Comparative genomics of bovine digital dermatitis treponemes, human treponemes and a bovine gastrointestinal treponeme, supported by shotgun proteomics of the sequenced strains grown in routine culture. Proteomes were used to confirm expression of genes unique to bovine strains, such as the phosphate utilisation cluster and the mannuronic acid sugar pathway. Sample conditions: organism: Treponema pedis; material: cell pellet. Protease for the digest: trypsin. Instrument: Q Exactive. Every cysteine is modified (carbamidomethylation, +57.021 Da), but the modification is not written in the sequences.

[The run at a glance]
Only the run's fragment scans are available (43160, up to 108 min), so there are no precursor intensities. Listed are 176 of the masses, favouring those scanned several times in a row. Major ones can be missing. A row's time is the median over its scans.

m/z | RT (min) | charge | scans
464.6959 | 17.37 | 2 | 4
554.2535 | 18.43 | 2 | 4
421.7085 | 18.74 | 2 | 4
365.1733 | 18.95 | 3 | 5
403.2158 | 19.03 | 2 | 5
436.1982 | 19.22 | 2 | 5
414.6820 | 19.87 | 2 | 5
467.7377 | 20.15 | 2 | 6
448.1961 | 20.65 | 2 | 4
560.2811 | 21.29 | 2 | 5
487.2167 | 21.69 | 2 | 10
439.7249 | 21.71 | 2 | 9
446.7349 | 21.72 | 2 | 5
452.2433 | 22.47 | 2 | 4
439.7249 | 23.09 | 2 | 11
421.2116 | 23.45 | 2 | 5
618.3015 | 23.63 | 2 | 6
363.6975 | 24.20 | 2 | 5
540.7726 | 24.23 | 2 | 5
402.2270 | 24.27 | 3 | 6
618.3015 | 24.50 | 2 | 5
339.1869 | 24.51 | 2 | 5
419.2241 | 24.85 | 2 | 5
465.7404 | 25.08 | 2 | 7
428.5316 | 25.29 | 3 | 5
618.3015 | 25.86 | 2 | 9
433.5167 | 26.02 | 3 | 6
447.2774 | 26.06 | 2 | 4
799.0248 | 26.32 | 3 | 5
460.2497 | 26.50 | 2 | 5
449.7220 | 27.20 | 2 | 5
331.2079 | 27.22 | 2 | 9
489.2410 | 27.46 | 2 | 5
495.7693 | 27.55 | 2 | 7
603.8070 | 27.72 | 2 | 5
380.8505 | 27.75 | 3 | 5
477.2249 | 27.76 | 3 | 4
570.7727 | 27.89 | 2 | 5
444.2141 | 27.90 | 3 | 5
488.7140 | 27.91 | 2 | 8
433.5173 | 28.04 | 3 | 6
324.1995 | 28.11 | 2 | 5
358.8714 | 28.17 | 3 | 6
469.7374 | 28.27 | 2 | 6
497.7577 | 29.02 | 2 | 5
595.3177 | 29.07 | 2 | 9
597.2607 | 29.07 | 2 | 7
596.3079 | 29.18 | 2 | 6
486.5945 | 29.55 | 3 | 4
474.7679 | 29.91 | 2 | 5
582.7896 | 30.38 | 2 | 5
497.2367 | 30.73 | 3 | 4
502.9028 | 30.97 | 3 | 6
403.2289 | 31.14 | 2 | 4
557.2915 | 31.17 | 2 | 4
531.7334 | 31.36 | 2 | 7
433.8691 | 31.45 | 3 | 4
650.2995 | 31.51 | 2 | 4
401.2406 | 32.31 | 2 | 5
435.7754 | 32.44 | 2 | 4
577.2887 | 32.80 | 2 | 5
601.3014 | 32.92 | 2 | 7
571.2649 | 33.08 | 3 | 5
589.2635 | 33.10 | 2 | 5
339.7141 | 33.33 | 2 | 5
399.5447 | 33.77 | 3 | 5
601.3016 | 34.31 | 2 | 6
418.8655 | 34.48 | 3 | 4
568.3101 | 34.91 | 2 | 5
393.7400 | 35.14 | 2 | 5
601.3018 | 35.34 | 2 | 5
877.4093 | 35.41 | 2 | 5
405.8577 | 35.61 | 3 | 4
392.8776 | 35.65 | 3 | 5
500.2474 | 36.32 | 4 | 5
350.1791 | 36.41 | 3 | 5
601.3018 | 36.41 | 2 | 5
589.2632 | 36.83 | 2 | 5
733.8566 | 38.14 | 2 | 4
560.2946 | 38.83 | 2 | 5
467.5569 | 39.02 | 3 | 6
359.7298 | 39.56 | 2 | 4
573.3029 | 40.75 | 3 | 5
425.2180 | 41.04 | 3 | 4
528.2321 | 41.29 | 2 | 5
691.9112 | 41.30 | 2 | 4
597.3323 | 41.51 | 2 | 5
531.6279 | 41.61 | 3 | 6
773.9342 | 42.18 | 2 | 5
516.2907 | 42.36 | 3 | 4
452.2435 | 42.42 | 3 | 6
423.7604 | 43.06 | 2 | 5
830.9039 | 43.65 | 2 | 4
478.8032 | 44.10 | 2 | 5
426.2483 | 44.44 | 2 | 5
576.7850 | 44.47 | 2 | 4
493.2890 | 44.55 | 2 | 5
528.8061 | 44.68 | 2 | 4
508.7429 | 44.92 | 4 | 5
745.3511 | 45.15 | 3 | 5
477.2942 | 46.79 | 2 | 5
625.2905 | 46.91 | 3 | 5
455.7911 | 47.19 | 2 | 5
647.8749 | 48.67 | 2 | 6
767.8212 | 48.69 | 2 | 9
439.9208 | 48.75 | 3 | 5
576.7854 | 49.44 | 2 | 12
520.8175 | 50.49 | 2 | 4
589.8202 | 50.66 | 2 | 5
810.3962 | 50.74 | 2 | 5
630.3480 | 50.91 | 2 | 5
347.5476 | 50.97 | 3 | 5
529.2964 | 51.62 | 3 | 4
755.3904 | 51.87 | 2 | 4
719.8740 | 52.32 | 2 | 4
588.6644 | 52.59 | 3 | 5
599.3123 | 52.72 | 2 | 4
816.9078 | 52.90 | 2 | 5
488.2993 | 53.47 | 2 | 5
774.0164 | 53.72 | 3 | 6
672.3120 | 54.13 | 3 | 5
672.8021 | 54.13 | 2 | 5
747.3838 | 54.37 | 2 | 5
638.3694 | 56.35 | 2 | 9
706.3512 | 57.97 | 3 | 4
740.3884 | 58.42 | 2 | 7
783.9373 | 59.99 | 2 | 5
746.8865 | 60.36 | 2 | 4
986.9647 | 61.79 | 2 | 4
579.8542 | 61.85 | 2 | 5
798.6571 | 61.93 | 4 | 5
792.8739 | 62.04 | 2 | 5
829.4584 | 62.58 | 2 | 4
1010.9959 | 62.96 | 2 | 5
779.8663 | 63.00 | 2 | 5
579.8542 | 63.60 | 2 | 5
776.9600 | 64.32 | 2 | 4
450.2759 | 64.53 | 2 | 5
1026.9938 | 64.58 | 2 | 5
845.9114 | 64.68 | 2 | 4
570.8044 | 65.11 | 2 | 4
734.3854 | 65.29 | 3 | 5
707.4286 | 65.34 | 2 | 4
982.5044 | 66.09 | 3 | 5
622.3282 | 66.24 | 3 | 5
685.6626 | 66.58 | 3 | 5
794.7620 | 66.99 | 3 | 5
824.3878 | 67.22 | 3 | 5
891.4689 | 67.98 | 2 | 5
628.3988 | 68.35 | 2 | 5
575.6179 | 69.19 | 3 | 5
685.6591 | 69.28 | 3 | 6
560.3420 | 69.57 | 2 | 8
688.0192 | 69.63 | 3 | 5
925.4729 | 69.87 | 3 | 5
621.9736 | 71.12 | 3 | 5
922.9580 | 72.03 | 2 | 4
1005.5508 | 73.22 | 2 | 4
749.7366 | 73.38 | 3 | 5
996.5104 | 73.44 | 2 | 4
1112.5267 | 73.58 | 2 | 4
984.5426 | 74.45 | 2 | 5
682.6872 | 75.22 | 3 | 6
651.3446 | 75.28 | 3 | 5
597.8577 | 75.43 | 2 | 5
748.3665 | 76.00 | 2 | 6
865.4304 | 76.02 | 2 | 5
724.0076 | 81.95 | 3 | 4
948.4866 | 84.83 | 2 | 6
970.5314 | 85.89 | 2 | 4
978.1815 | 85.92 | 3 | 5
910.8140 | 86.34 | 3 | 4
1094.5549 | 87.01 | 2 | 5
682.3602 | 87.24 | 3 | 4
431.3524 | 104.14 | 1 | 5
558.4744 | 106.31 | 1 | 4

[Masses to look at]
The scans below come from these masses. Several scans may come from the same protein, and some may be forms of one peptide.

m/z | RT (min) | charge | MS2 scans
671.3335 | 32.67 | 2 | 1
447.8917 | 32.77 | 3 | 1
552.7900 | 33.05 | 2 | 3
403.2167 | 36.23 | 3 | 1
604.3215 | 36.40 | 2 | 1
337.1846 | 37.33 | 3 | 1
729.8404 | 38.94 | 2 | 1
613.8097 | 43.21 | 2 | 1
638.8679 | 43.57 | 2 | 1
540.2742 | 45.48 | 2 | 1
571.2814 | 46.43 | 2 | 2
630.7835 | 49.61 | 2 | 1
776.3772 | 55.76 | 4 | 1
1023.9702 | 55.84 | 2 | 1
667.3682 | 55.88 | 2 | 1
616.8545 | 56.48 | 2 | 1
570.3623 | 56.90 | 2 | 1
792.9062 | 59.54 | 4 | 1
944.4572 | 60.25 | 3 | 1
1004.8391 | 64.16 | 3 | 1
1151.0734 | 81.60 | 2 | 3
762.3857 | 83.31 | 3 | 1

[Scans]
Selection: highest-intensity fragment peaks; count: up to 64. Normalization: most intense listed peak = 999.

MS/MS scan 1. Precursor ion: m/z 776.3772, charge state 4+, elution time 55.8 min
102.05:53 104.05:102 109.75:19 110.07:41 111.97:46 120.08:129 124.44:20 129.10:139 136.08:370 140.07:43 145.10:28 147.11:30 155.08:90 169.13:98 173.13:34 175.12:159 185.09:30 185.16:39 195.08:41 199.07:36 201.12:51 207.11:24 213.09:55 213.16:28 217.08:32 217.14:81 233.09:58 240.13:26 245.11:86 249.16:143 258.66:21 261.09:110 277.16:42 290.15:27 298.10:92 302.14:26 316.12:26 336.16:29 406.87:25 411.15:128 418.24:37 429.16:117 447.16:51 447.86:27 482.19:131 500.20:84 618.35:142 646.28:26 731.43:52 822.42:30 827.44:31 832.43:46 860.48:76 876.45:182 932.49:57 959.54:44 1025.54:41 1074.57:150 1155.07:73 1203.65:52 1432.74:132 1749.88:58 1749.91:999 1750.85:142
Peak identities:
102.05 → a1
104.05 → M immonium
136.08 → Y immonium
155.08 → int. PG
173.13 → int. IS-CO
175.12 → y1
199.07 → int. TD-H2O
201.12 → int. IS
213.09 → b2-H2O
217.08 → int. TD
233.09 → int. ME-CO
249.16 → int. YI-CO
261.09 → int. ME
277.16 → int. YI
290.15 → y2
298.10 → int. EAD-H2O
316.12 → int. EAD
336.16 → int. TAY
418.24 → y3
429.16 → b4-H2O
447.16 → int. MEAD
500.20 → b5-H2O
618.35 → y5
860.48 → y7
959.54 → y8
1074.57 → y9
1155.07 → y20^2+
1432.74 → y12
1749.91 → y15
Candidate peptides: {"ETDTAYIMEADLPGYTEKDVEISLKDR": "90%"}
From: Hsp20/alpha crystallin (TPE_1460, S5ZUS9, Treponema pedis)

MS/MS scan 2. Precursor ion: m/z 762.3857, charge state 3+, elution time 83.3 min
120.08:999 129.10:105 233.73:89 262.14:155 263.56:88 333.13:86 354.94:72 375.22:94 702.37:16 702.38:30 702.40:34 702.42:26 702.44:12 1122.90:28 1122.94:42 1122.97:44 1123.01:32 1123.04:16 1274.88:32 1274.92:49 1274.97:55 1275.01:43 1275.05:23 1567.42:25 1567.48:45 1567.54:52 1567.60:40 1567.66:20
Peak identities:
120.08 → F immonium
129.10 → y1-H2O
262.14 → y2
333.13 → b3
375.22 → y3
702.40 → y6
Candidate peptides: {"MNSLSLFSPSFADSVIDVLDK": "60%"}
From: Hsp20/alpha crystallin (TPE_1460, S5ZUS9, Treponema pedis), if the peptide is right

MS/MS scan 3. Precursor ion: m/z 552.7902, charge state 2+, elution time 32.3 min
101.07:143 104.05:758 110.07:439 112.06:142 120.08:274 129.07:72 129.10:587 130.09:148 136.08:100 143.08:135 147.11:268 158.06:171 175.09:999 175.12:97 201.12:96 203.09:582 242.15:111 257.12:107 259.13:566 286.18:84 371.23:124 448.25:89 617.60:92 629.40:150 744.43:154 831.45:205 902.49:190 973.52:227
Peak identities:
101.07 → Q immonium
104.05 → M immonium
129.10 → y1-H2O
130.09 → y1-NH3
143.08 → int. AA
147.11 → y1
175.09 → a2
203.09 → b2
242.15 → int. IQ
257.12 → int. QQ
371.23 → y3-NH3
629.40 → y5
744.43 → y6
831.45 → y7
902.49 → y8
973.52 → y9
Candidate peptides: {"MAASDIQQLK": "99%"}
From: ABC transporter ATP-binding protein/permease (TPE_2805, S5ZRE3, Treponema pedis)

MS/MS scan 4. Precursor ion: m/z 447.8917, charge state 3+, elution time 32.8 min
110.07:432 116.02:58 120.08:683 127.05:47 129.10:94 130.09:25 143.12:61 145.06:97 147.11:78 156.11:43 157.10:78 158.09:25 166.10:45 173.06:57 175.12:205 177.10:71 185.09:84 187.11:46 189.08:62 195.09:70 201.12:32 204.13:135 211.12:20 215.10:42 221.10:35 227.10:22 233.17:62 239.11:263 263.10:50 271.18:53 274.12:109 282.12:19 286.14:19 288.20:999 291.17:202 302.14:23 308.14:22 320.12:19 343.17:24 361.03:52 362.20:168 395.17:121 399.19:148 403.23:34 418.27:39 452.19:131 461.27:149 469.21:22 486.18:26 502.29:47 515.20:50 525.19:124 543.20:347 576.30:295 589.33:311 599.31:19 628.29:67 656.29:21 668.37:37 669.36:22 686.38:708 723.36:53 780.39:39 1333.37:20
Peak identities:
110.07 → H immonium
157.10 → int. PS-CO
158.09 → y1-NH3
175.12 → y1
185.09 → int. PS
187.11 → int. SV
211.12 → a2
215.10 → int. VD
221.10 → b2-H2O
239.11 → b2
271.18 → y2-NH3
288.20 → y2
302.14 → int. SVD
308.14 → b3-H2O
399.19 → int. PSVD
403.23 → y3
486.18 → b4
502.29 → y4
515.20 → a5
525.19 → b5-H2O
543.20 → b5
589.33 → y5
628.29 → a6
656.29 → b6
668.37 → y6-H2O
669.36 → y6-NH3
686.38 → y6
Candidate peptides: {"HTSCGIPSVDIR": "99%"}
From: Hsp20/alpha crystallin (TPE_1460, S5ZUS9, Treponema pedis)

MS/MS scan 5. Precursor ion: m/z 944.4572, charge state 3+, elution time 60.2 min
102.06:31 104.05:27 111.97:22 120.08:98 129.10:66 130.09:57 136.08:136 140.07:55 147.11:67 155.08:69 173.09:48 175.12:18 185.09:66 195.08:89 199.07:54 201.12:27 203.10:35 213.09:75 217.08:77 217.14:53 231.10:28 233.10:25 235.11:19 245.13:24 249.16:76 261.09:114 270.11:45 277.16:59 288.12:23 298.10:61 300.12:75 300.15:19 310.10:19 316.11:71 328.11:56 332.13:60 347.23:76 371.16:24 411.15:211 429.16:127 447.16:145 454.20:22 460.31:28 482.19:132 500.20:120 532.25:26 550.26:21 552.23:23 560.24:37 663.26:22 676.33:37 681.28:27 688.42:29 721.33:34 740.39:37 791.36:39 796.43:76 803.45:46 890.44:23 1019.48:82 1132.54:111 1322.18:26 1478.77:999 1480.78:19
Relative to scan 1, the neutral mass is about 271.13 Da lighter. Shifted by that mass: scan 1's y3 to 147.11 (y1 here), y5 to 347.23 (y3 here), y8 to 688.42 (y6 here), y9 to 803.45 (y7 here), y15 to 1478.77 (y13 here).
Peak identities:
102.06 → a1
104.05 → M immonium
129.10 → y1-H2O
130.09 → y1-NH3
136.08 → Y immonium
147.11 → y1
155.08 → int. PG
173.09 → int. TA
199.07 → int. TD-H2O
201.12 → int. IS
203.10 → a2
213.09 → b2-H2O
217.08 → int. TD
217.14 → int. IM-CO
231.10 → b2
233.10 → int. ME-CO
235.11 → int. AY
245.13 → int. IM
249.16 → int. YI-CO
261.09 → int. ME
270.11 → int. DTA-H2O
277.16 → int. YI
288.12 → int. DTA
298.10 → int. EAD-H2O
300.15 → int. ADL
316.11 → int. EAD
328.11 → b3-H2O
332.13 → int. MEA
347.23 → y3
429.16 → b4-H2O
447.16 → int. MEAD
460.31 → y4
500.20 → b5-H2O
663.26 → b6-H2O
676.33 → int. PGYTEK
688.42 → y6
796.43 → y14^2+
803.45 → y7
1478.77 → y13
Candidate peptides: {"ETDTAYIMEADLPGYTEKDVEISLK": "90%"}
From: Hsp20/alpha crystallin (TPE_1460, S5ZUS9, Treponema pedis)

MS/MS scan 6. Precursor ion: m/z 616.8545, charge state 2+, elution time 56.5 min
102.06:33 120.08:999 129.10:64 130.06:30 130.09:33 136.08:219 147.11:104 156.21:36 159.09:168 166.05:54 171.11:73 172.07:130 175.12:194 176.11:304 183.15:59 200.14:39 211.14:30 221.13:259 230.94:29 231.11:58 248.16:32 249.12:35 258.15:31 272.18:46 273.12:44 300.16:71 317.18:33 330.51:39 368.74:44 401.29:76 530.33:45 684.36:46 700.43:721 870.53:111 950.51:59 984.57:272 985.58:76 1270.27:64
Peak identities:
102.06 → E immonium
120.08 → F immonium
171.11 → int. GI
172.07 → int. NG
175.12 → y1
221.13 → a2
231.11 → b2-H2O
249.12 → b2
273.12 → int. TNG
300.16 → int. GLE
401.29 → y3
530.33 → y4
700.43 → y6
870.53 → y8
984.57 → y9
Candidate peptides: {"FTNGIGLELLR": "99%"}
From: ABC transporter ATP-binding protein/permease (TPE_2805, S5ZRE3, Treponema pedis)

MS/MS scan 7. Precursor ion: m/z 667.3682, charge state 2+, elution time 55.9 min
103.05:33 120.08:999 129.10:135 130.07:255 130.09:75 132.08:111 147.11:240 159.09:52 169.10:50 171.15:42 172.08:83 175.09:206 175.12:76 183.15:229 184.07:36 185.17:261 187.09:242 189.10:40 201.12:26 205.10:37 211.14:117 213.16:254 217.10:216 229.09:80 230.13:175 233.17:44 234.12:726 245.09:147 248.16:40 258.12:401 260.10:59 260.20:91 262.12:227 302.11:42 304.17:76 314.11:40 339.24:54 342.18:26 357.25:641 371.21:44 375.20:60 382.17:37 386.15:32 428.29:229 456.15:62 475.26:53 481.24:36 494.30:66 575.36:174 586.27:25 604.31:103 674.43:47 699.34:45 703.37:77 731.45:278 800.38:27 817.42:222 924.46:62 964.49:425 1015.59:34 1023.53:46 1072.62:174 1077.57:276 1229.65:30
Peak identities:
120.08 → F immonium
129.10 → y1-H2O
130.09 → y1-NH3
147.11 → y1
169.10 → int. AP
183.15 → int. PI-CO
205.10 → int. FG
211.14 → int. PI
229.09 → int. GGN
234.12 → a2
245.09 → b2-NH3
260.20 → y2
262.12 → b2
302.11 → b3-NH3
304.17 → int. GVF
339.24 → y3-H2O
342.18 → int. GGNL
357.25 → y3
375.20 → int. GVFA
428.29 → y4
575.36 → y5
674.43 → y6
731.45 → y7
1015.59 → y10
1072.62 → y11
Candidate peptides: {"NFGGNLGVFAPIK": "99%"}
From: Hsp20/alpha crystallin (TPE_1460, S5ZUS9, Treponema pedis)
Likely interfering peptide: AWLFNVENSVR (2+, m/z 667.85): y1 175.12, b2 258.12, b3 371.21, y5 604.31, y7 817.42, y8 964.49, y9 1077.57

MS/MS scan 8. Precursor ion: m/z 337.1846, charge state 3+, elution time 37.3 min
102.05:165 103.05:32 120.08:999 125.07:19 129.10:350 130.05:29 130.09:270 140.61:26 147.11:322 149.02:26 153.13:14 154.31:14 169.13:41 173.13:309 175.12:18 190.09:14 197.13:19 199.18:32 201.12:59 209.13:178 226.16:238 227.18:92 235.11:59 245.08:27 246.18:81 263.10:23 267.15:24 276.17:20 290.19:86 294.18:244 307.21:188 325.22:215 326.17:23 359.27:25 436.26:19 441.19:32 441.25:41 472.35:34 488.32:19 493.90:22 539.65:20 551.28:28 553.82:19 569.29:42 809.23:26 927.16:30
Peak identities:
120.08 → F immonium
129.10 → y1-H2O
130.09 → y1-NH3
147.11 → y1
169.13 → int. PV-CO
197.13 → int. PV
209.13 → b2-NH3
226.16 → b2
235.11 → int. DF-CO
245.08 → int. ED
263.10 → int. DF
276.17 → y2-H2O
294.18 → y2
307.21 → b3-H2O
325.22 → b3
326.17 → int. PVE
436.26 → b4-H2O
441.25 → y3
551.28 → b5-H2O
569.29 → b5
Candidate peptides: {"KPVEDFFK": "99%"}
From: ABC transporter ATP-binding protein/permease (TPE_2805, S5ZRE3, Treponema pedis)

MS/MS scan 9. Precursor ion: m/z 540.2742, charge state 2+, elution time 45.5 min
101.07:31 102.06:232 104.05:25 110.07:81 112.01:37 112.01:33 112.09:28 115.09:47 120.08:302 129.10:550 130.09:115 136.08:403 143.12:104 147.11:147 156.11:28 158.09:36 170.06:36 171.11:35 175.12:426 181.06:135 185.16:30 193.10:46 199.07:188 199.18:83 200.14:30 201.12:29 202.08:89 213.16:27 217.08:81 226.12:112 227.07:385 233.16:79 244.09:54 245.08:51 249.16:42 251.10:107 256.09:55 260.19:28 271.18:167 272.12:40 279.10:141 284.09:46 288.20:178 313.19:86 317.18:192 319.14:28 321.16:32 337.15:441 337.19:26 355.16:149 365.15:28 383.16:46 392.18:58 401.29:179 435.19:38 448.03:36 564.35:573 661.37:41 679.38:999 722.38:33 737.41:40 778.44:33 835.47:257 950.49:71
Peak identities:
102.06 → a1
112.09 → R-NH3 immonium
136.08 → Y immonium
158.09 → y1-NH3
175.12 → y1
217.08 → a2
227.07 → b2-H2O
245.08 → b2
251.10 → int. DY-CO
271.18 → y2-NH3
272.12 → int. DGV
279.10 → int. DY
284.09 → b3-H2O
288.20 → y2
383.16 → b4-H2O
392.18 → int. DYI
401.29 → y3
435.19 → int. GVDY
564.35 → y4
661.37 → y5-H2O
679.38 → y5
835.47 → y7
950.49 → y8
Candidate peptides: {"EDGVDYILR": "99%"}
From: Hsp20/alpha crystallin (TPE_1460, S5ZUS9, Treponema pedis)

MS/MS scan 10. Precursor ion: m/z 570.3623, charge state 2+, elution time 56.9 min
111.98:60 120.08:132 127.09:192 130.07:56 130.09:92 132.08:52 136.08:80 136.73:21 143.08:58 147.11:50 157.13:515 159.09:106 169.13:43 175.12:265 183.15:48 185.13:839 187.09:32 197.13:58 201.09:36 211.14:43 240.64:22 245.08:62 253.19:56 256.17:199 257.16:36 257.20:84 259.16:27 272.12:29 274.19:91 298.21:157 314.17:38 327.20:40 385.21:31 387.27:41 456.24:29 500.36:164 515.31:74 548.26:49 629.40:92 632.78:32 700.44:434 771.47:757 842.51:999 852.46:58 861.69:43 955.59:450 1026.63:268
Peak identities:
143.08 → int. AA
157.13 → a2
175.12 → y1
185.13 → b2
201.09 → int. AE
256.17 → int. ALA
257.16 → y2-NH3
272.12 → int. AAE
274.19 → y2
298.21 → b3
314.17 → int. AEL
327.20 → int. ALAA
385.21 → int. AAEL
387.27 → y3
500.36 → y4
629.40 → y5
700.44 → y6
771.47 → y7
842.51 → y8
955.59 → y9
1026.63 → y10
Candidate peptides: {"IALAAAELLVR": "99%"}
From: Membrane protein (TPE_2306, S5ZWK7, Treponema pedis)

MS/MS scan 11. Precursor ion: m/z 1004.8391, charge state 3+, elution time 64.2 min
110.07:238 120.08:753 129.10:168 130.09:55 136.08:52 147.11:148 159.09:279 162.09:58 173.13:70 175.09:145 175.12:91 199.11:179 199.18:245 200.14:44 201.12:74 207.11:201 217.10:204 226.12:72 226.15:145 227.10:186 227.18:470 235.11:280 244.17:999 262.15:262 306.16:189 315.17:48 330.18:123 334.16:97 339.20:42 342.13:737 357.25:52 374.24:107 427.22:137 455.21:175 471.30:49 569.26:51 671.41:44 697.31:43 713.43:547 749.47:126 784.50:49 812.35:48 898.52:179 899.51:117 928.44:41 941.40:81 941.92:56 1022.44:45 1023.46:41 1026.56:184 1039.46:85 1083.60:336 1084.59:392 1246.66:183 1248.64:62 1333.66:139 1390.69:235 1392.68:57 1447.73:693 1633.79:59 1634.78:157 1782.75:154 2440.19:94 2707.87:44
Peak identities:
110.07 → H immonium
120.08 → F immonium
129.10 → y1-H2O
130.09 → y1-NH3
147.11 → y1
207.11 → a2
217.10 → b2-H2O
226.15 → y2-H2O
235.11 → b2
244.17 → y2
315.17 → int. TVN
330.18 → b3-H2O
342.13 → int. PED
357.25 → y3
427.22 → int. SLPE
455.21 → int. LPED
471.30 → y4
569.26 → int. PEDIN
671.41 → y6
784.50 → y7
Candidate peptides: {"FSLPEDINQDEVSAHFENGVLTVNIPK": "90%"}
From: Hsp20/alpha crystallin (TPE_1460, S5ZUS9, Treponema pedis)

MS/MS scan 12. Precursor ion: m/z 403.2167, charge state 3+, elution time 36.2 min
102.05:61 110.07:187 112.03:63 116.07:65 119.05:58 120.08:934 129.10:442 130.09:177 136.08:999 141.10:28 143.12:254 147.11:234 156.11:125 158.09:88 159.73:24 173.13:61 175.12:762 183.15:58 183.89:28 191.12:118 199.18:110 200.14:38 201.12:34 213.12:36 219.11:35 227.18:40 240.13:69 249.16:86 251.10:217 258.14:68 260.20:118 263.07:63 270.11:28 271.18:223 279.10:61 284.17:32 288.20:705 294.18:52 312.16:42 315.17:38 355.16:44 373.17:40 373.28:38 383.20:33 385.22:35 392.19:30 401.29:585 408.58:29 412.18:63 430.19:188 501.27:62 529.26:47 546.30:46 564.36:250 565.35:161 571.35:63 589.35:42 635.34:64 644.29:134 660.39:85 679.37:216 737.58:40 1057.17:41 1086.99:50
Compared with scan 9, the neutral mass is about 128.09 Da heavier. Shared peaks include that scan's y1, y2, y3, y4 and y5. Moved by the same mass: scan 9's b2 to 373.17 (b3 here).
Peak identities:
102.05 → E immonium
136.08 → Y immonium
158.09 → y1-NH3
175.12 → y1
199.18 → int. IL-CO
227.18 → int. IL
240.13 → b2-H2O
251.10 → int. DY-CO
258.14 → b2
271.18 → y2-NH3
279.10 → int. DY
288.20 → y2
355.16 → b3-H2O
373.17 → b3
401.29 → y3
412.18 → b4-H2O
430.19 → b4
501.27 → a5
529.26 → b5
564.36 → y4
644.29 → b6
679.37 → y5
Candidate peptides: {"KEDGVDYILR": "99%"}
From: Hsp20/alpha crystallin (TPE_1460, S5ZUS9, Treponema pedis)

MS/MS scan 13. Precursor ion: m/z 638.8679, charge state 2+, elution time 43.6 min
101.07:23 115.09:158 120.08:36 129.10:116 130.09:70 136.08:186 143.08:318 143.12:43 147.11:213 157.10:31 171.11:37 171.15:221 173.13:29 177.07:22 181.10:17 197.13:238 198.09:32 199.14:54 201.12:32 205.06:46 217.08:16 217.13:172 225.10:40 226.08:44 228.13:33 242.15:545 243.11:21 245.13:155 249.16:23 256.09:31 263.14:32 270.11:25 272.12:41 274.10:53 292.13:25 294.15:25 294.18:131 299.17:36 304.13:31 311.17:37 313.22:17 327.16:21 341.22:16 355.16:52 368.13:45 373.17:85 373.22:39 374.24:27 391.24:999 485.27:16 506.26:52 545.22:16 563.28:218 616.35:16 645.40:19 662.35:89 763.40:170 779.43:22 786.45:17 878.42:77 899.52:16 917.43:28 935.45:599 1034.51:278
Peak identities:
101.07 → a1
129.10 → y1-H2O
130.09 → y1-NH3
136.08 → Y immonium
147.11 → y1
225.10 → b2-H2O
226.08 → b2-NH3
243.11 → b2
645.40 → y6
Candidate peptides: {"QNIYLINATVK": "25%"}
From: ABC transporter ATP-binding protein/permease (TPE_2805, S5ZRE3, Treponema pedis), if the peptide is right
Likely interfering peptide: AAVVGDTVGDPFK (2+, m/z 638.33): b2 143.08, b3 242.15, y2 294.18, b4 341.22, y3 391.24, y4 506.26, y5 563.28, y6 662.35, y7 763.40, y9 935.45, y10 1034.51

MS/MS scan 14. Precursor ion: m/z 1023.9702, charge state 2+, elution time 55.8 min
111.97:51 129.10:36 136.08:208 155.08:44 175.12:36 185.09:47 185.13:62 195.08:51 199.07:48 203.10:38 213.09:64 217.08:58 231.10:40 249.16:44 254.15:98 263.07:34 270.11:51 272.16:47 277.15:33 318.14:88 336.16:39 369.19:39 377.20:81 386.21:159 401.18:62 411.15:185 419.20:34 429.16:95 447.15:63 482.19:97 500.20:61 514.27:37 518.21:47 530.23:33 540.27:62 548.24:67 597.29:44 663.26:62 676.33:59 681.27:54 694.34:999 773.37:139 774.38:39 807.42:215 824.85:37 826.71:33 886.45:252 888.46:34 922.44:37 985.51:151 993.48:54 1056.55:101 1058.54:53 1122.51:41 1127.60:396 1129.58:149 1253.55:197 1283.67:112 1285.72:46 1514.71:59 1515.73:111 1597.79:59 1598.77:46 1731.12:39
Peak identities:
129.10 → y1-H2O
136.08 → Y immonium
155.08 → int. PG
199.07 → int. TD-H2O
203.10 → a2
213.09 → b2-H2O
217.08 → int. TD
231.10 → b2
249.16 → int. YI-CO
277.15 → int. YI
318.14 → int. PGY
336.16 → int. TAY
377.20 → y3
419.20 → int. PGYT
429.16 → b4-H2O
447.15 → int. MEAD
500.20 → b5-H2O
518.21 → b5
540.27 → y4
548.24 → int. PGYTE
597.29 → y5
663.26 → b6-H2O
676.33 → y6-H2O
681.27 → b6
694.34 → y6
807.42 → y7
922.44 → y8
993.48 → y9
1122.51 → y10
Candidate peptides: {"ETDTAYIMEADLPGYTEK": "99%"}
From: Hsp20/alpha crystallin (TPE_1460, S5ZUS9, Treponema pedis)
Likely interfering peptide: IASLM(+15.99)DDGVAAVIMQQPNR (2+, m/z 1023.01): y1 175.12, b2 185.13, b3 272.16, y3 386.21, y4 514.27, y6 773.37, y10 1127.60

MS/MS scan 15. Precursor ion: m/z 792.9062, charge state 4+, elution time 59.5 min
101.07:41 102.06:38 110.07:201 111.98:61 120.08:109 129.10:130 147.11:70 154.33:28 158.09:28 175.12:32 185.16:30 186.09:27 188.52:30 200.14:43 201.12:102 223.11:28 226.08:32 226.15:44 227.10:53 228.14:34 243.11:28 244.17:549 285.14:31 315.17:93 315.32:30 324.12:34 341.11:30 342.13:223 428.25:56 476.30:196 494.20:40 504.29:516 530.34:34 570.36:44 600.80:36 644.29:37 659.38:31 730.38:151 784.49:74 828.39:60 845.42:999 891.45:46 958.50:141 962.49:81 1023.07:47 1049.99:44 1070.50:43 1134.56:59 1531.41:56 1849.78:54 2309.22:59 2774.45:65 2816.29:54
Compared with scan 11, this peptide measures about 156.10 Da heavier. Shared peaks include that scan's y1, y2 and y7.
Peak identities:
101.07 → Q immonium
102.06 → E immonium
110.07 → H immonium
120.08 → F immonium
129.10 → y1-H2O
147.11 → y1
200.14 → int. IN-CO
201.12 → int. SL
226.15 → y2-H2O
227.10 → int. PE
228.14 → int. IN
243.11 → int. NQ
244.17 → y2
285.14 → int. HF
315.17 → int. TVN
324.12 → int. PED-H2O
342.13 → int. PED
428.25 → int. LTVN
476.30 → a4
504.29 → b4
570.36 → y5
600.80 → b10^2+
730.38 → b6
784.49 → y7
828.39 → b7-NH3
845.42 → b7
958.50 → b8
Candidate peptides: {"RFSLPEDINQDEVSAHFENGVLTVNIPK": "90%"}
From: Hsp20/alpha crystallin (TPE_1460, S5ZUS9, Treponema pedis)

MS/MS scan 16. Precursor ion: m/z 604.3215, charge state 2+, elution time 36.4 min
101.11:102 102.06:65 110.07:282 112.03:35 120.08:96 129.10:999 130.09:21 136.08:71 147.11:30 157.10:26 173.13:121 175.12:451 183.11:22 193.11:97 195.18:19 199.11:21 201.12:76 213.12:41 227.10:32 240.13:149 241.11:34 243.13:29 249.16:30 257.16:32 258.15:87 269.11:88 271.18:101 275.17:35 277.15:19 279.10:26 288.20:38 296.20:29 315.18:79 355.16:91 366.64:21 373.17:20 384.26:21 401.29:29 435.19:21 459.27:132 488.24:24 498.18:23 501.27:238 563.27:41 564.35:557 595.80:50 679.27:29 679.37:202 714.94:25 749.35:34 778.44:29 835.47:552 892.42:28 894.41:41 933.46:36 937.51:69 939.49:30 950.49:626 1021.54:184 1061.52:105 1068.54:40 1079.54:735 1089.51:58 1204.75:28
Same neutral mass as scan 12, in a different charge state and at about the same time. Recurring here: that scan's b2, b3, y1, y2, y3, y4 and y5.
Peak identities:
101.11 → a1
102.06 → E immonium
129.10 → int. GV-CO
136.08 → Y immonium
157.10 → int. GV
175.12 → y1
240.13 → b2-H2O
249.16 → int. YI-CO
258.15 → b2
271.18 → y2-NH3
277.15 → int. YI
288.20 → y2
355.16 → b3-H2O
373.17 → b3
384.26 → y3-NH3
401.29 → y3
435.19 → int. GVDY
564.35 → y4
595.80 → p-NH3^2+
679.37 → y5
778.44 → y6
835.47 → y7
933.46 → y8-NH3
950.49 → y8
1061.52 → y9-H2O
1079.54 → y9
Candidate peptides: {"KEDGVDYILR": "99%"}
From: Hsp20/alpha crystallin (TPE_1460, S5ZUS9, Treponema pedis)

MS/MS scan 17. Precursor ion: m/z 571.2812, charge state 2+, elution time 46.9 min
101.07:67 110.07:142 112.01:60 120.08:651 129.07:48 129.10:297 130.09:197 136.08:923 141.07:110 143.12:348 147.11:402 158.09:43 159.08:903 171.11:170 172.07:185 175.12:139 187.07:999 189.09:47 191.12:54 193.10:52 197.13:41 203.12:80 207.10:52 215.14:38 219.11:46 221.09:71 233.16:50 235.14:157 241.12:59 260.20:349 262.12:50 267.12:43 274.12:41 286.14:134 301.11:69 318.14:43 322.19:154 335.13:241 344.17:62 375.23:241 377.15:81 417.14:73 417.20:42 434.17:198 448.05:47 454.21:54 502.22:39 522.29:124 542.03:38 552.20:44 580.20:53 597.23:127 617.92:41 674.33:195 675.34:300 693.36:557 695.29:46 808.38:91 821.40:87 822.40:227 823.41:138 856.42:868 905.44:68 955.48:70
Peak identities:
120.08 → F immonium
129.10 → y1-H2O
130.09 → y1-NH3
136.08 → Y immonium
143.12 → int. AV-CO
147.11 → y1
159.08 → a2
171.11 → int. AV
172.07 → int. GN
187.07 → b2
193.10 → int. YG-CO
221.09 → int. YG
260.20 → y2
262.12 → int. NF
286.14 → b3
335.13 → int. YGN
375.23 → y3
377.15 → int. NFD
434.17 → int. GNFD
522.29 → y4
693.36 → y6
856.42 → y7
955.48 → y8
Candidate peptides: {"DAVYGNFDLK": "99%"}
From: ABC transporter ATP-binding protein/permease (TPE_2805, S5ZRE3, Treponema pedis)

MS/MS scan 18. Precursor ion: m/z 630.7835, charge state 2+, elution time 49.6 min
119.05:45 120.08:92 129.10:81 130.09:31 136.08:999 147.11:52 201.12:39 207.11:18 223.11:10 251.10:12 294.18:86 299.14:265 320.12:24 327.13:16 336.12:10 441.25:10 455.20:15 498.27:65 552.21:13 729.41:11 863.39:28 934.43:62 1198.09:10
Peak identities:
120.08 → F immonium
129.10 → y1-H2O
130.09 → y1-NH3
136.08 → Y immonium
147.11 → y1
223.11 → int. SY-CO
251.10 → int. SY
294.18 → y2
299.14 → a2
320.12 → int. DGF
327.13 → b2
441.25 → y3
498.27 → y4
863.39 → y7
934.43 → y8
Candidate peptides: {"YYASYDGFFK": "99%"}
From: ABC transporter ATP-binding protein/permease (TPE_2805, S5ZRE3, Treponema pedis)

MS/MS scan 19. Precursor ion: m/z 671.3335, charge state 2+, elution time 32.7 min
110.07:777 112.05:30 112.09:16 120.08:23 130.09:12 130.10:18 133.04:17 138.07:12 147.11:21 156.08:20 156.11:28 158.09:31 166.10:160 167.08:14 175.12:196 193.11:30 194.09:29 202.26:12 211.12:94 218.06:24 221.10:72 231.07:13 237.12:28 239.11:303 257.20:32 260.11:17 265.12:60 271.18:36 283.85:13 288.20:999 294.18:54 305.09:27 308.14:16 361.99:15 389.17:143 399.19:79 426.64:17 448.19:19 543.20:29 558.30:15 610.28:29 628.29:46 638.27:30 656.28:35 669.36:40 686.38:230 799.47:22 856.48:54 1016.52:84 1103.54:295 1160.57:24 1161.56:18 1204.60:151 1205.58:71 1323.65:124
Same neutral mass as scan 4, in a different charge state and at about the same time. Recurring here: that scan's b2, b5, b6, y1, y2 and y6.
Peak identities:
112.09 → R-NH3 immonium
133.04 → C(cam) immonium
158.09 → y1-NH3
175.12 → y1
211.12 → a2
218.06 → int. CG
221.10 → b2-H2O
239.11 → b2
271.18 → y2-NH3
288.20 → y2
305.09 → int. SCG
308.14 → b3-H2O
399.19 → int. PSVD
543.20 → b5
628.29 → a6
638.27 → b6-H2O
656.28 → b6
669.36 → y6-NH3
686.38 → y6
799.47 → y7
856.48 → y8
1016.52 → y9
1103.54 → y10
1204.60 → y11
Candidate peptides: {"HTSCGIPSVDIR": "99%"}
From: Hsp20/alpha crystallin (TPE_1460, S5ZUS9, Treponema pedis)

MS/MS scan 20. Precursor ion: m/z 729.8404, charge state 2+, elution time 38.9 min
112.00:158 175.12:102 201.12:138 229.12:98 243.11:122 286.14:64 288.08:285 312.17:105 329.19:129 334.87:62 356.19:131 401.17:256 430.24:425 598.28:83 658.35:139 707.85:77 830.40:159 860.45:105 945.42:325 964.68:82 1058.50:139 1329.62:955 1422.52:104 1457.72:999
Peak identities:
175.12 → y1
201.12 → a2
229.12 → b2
286.14 → b3
288.08 → int. DGD
312.17 → y3-NH3
329.19 → y3
401.17 → b4
430.24 → y4
658.35 → y6
830.40 → y8
945.42 → y9
1058.50 → y10
Candidate peptides: {"IDGDIDGDIDTPGR": "99%"}
From: Cell shape determination protein CcmA (TPE_0794, S5ZT43, Treponema pedis)

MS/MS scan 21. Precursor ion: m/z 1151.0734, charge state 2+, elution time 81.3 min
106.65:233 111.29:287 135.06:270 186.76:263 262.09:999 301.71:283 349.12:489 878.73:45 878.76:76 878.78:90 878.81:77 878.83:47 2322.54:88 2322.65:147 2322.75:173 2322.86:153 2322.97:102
Peak identities:
262.09 → b2
349.12 → b3
Candidate peptides: {"M(+15.99)NSLSLFSPSFADSVIDVLDK": "60%"}
From: Hsp20/alpha crystallin (TPE_1460, S5ZUS9, Treponema pedis), if the peptide is right

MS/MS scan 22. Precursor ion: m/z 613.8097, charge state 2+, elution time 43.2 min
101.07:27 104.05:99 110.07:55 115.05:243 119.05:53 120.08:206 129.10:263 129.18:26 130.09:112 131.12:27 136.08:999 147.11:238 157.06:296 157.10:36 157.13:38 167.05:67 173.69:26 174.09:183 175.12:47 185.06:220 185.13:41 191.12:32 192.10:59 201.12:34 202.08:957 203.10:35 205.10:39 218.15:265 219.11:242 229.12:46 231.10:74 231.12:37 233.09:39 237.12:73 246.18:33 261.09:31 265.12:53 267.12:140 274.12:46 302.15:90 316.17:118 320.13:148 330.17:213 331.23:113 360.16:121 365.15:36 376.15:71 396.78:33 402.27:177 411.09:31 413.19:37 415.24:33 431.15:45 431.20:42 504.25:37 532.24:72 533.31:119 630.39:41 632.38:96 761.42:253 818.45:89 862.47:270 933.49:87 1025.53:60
Peak identities:
104.05 → M immonium
129.10 → y1-H2O
130.09 → y1-NH3
136.08 → Y immonium
147.11 → y1
157.13 → int. AL-CO
174.09 → a2
185.06 → b2-NH3
185.13 → int. AL
201.12 → y2-NH3
202.08 → b2
203.10 → int. TE-CO
218.15 → y2
229.12 → int. EV
231.10 → int. TE
231.12 → int. VM
237.12 → int. YT-CO
265.12 → int. YT
302.15 → int. VMA
316.17 → int. MAL
330.17 → int. TEV
331.23 → y3
360.16 → int. EVM
365.15 → b3
402.27 → y4
415.24 → int. VMAL
533.31 → y5
632.38 → y6
761.42 → y7
862.47 → y8
1025.53 → y9
Candidate peptides: {"SNYTEVMALAK": "99%"}
From: ABC transporter ATP-binding protein/permease (TPE_2805, S5ZRE3, Treponema pedis)

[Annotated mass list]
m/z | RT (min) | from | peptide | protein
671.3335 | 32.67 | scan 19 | HTSCGIPSVDIR | Hsp20/alpha crystallin (S5ZUS9)
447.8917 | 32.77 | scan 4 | HTSCGIPSVDIR | Hsp20/alpha crystallin (S5ZUS9)
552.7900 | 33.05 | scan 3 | MAASDIQQLK | ABC transporter ATP-binding protein/permease (S5ZRE3)
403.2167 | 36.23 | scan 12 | KEDGVDYILR | Hsp20/alpha crystallin (S5ZUS9)
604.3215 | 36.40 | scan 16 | KEDGVDYILR | Hsp20/alpha crystallin (S5ZUS9)
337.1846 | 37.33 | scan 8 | KPVEDFFK | ABC transporter ATP-binding protein/permease (S5ZRE3)
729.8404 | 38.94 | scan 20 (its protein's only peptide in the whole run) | IDGDIDGDIDTPGR | Cell shape determination protein CcmA (S5ZT43) (rests on one peptide)
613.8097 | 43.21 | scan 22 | SNYTEVMALAK | ABC transporter ATP-binding protein/permease (S5ZRE3)
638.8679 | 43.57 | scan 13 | QNIYLINATVK (only a guess) | ABC transporter ATP-binding protein/permease (S5ZRE3), if the peptide is right
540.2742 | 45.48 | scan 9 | EDGVDYILR | Hsp20/alpha crystallin (S5ZUS9)
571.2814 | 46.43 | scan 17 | DAVYGNFDLK | ABC transporter ATP-binding protein/permease (S5ZRE3)
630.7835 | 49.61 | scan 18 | YYASYDGFFK | ABC transporter ATP-binding protein/permease (S5ZRE3)
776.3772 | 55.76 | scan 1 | ETDTAYIMEADLPGYTEKDVEISLKDR | Hsp20/alpha crystallin (S5ZUS9)
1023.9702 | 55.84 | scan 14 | ETDTAYIMEADLPGYTEK | Hsp20/alpha crystallin (S5ZUS9)
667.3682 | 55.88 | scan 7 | NFGGNLGVFAPIK | Hsp20/alpha crystallin (S5ZUS9)
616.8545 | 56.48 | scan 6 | FTNGIGLELLR | ABC transporter ATP-binding protein/permease (S5ZRE3)
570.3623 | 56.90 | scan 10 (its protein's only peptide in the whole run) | IALAAAELLVR | Membrane protein (S5ZWK7) (rests on one peptide)
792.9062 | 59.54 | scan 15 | RFSLPEDINQDEVSAHFENGVLTVNIPK | Hsp20/alpha crystallin (S5ZUS9)
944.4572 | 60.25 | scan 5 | ETDTAYIMEADLPGYTEKDVEISLK | Hsp20/alpha crystallin (S5ZUS9)
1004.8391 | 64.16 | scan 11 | FSLPEDINQDEVSAHFENGVLTVNIPK | Hsp20/alpha crystallin (S5ZUS9)
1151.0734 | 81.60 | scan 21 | M(+15.99)NSLSLFSPSFADSVIDVLDK (uncertain) | Hsp20/alpha crystallin (S5ZUS9), if the peptide is right
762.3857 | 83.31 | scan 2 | MNSLSLFSPSFADSVIDVLDK (uncertain) | Hsp20/alpha crystallin (S5ZUS9), if the peptide is right

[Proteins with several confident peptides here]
- Scans 1, 4, 5, 7, 9, 11, 12, 14, 15, 16 and 19: 9 peptides of Hsp20/alpha crystallin (TPE_1460, S5ZUS9, Treponema pedis). These scans cover residues 22-73, 90-99 and 109-136 of its 150 residues. Scans 2 and 21 may belong here too.
- Scans 3, 6, 8, 17, 18 and 22: 6 peptides of ABC transporter ATP-binding protein/permease (TPE_2805, S5ZRE3, Treponema pedis). These scans cover residues 72-82, 107-116, 178-208 and 294-301 of its 526 residues. Scan 13 may belong here too.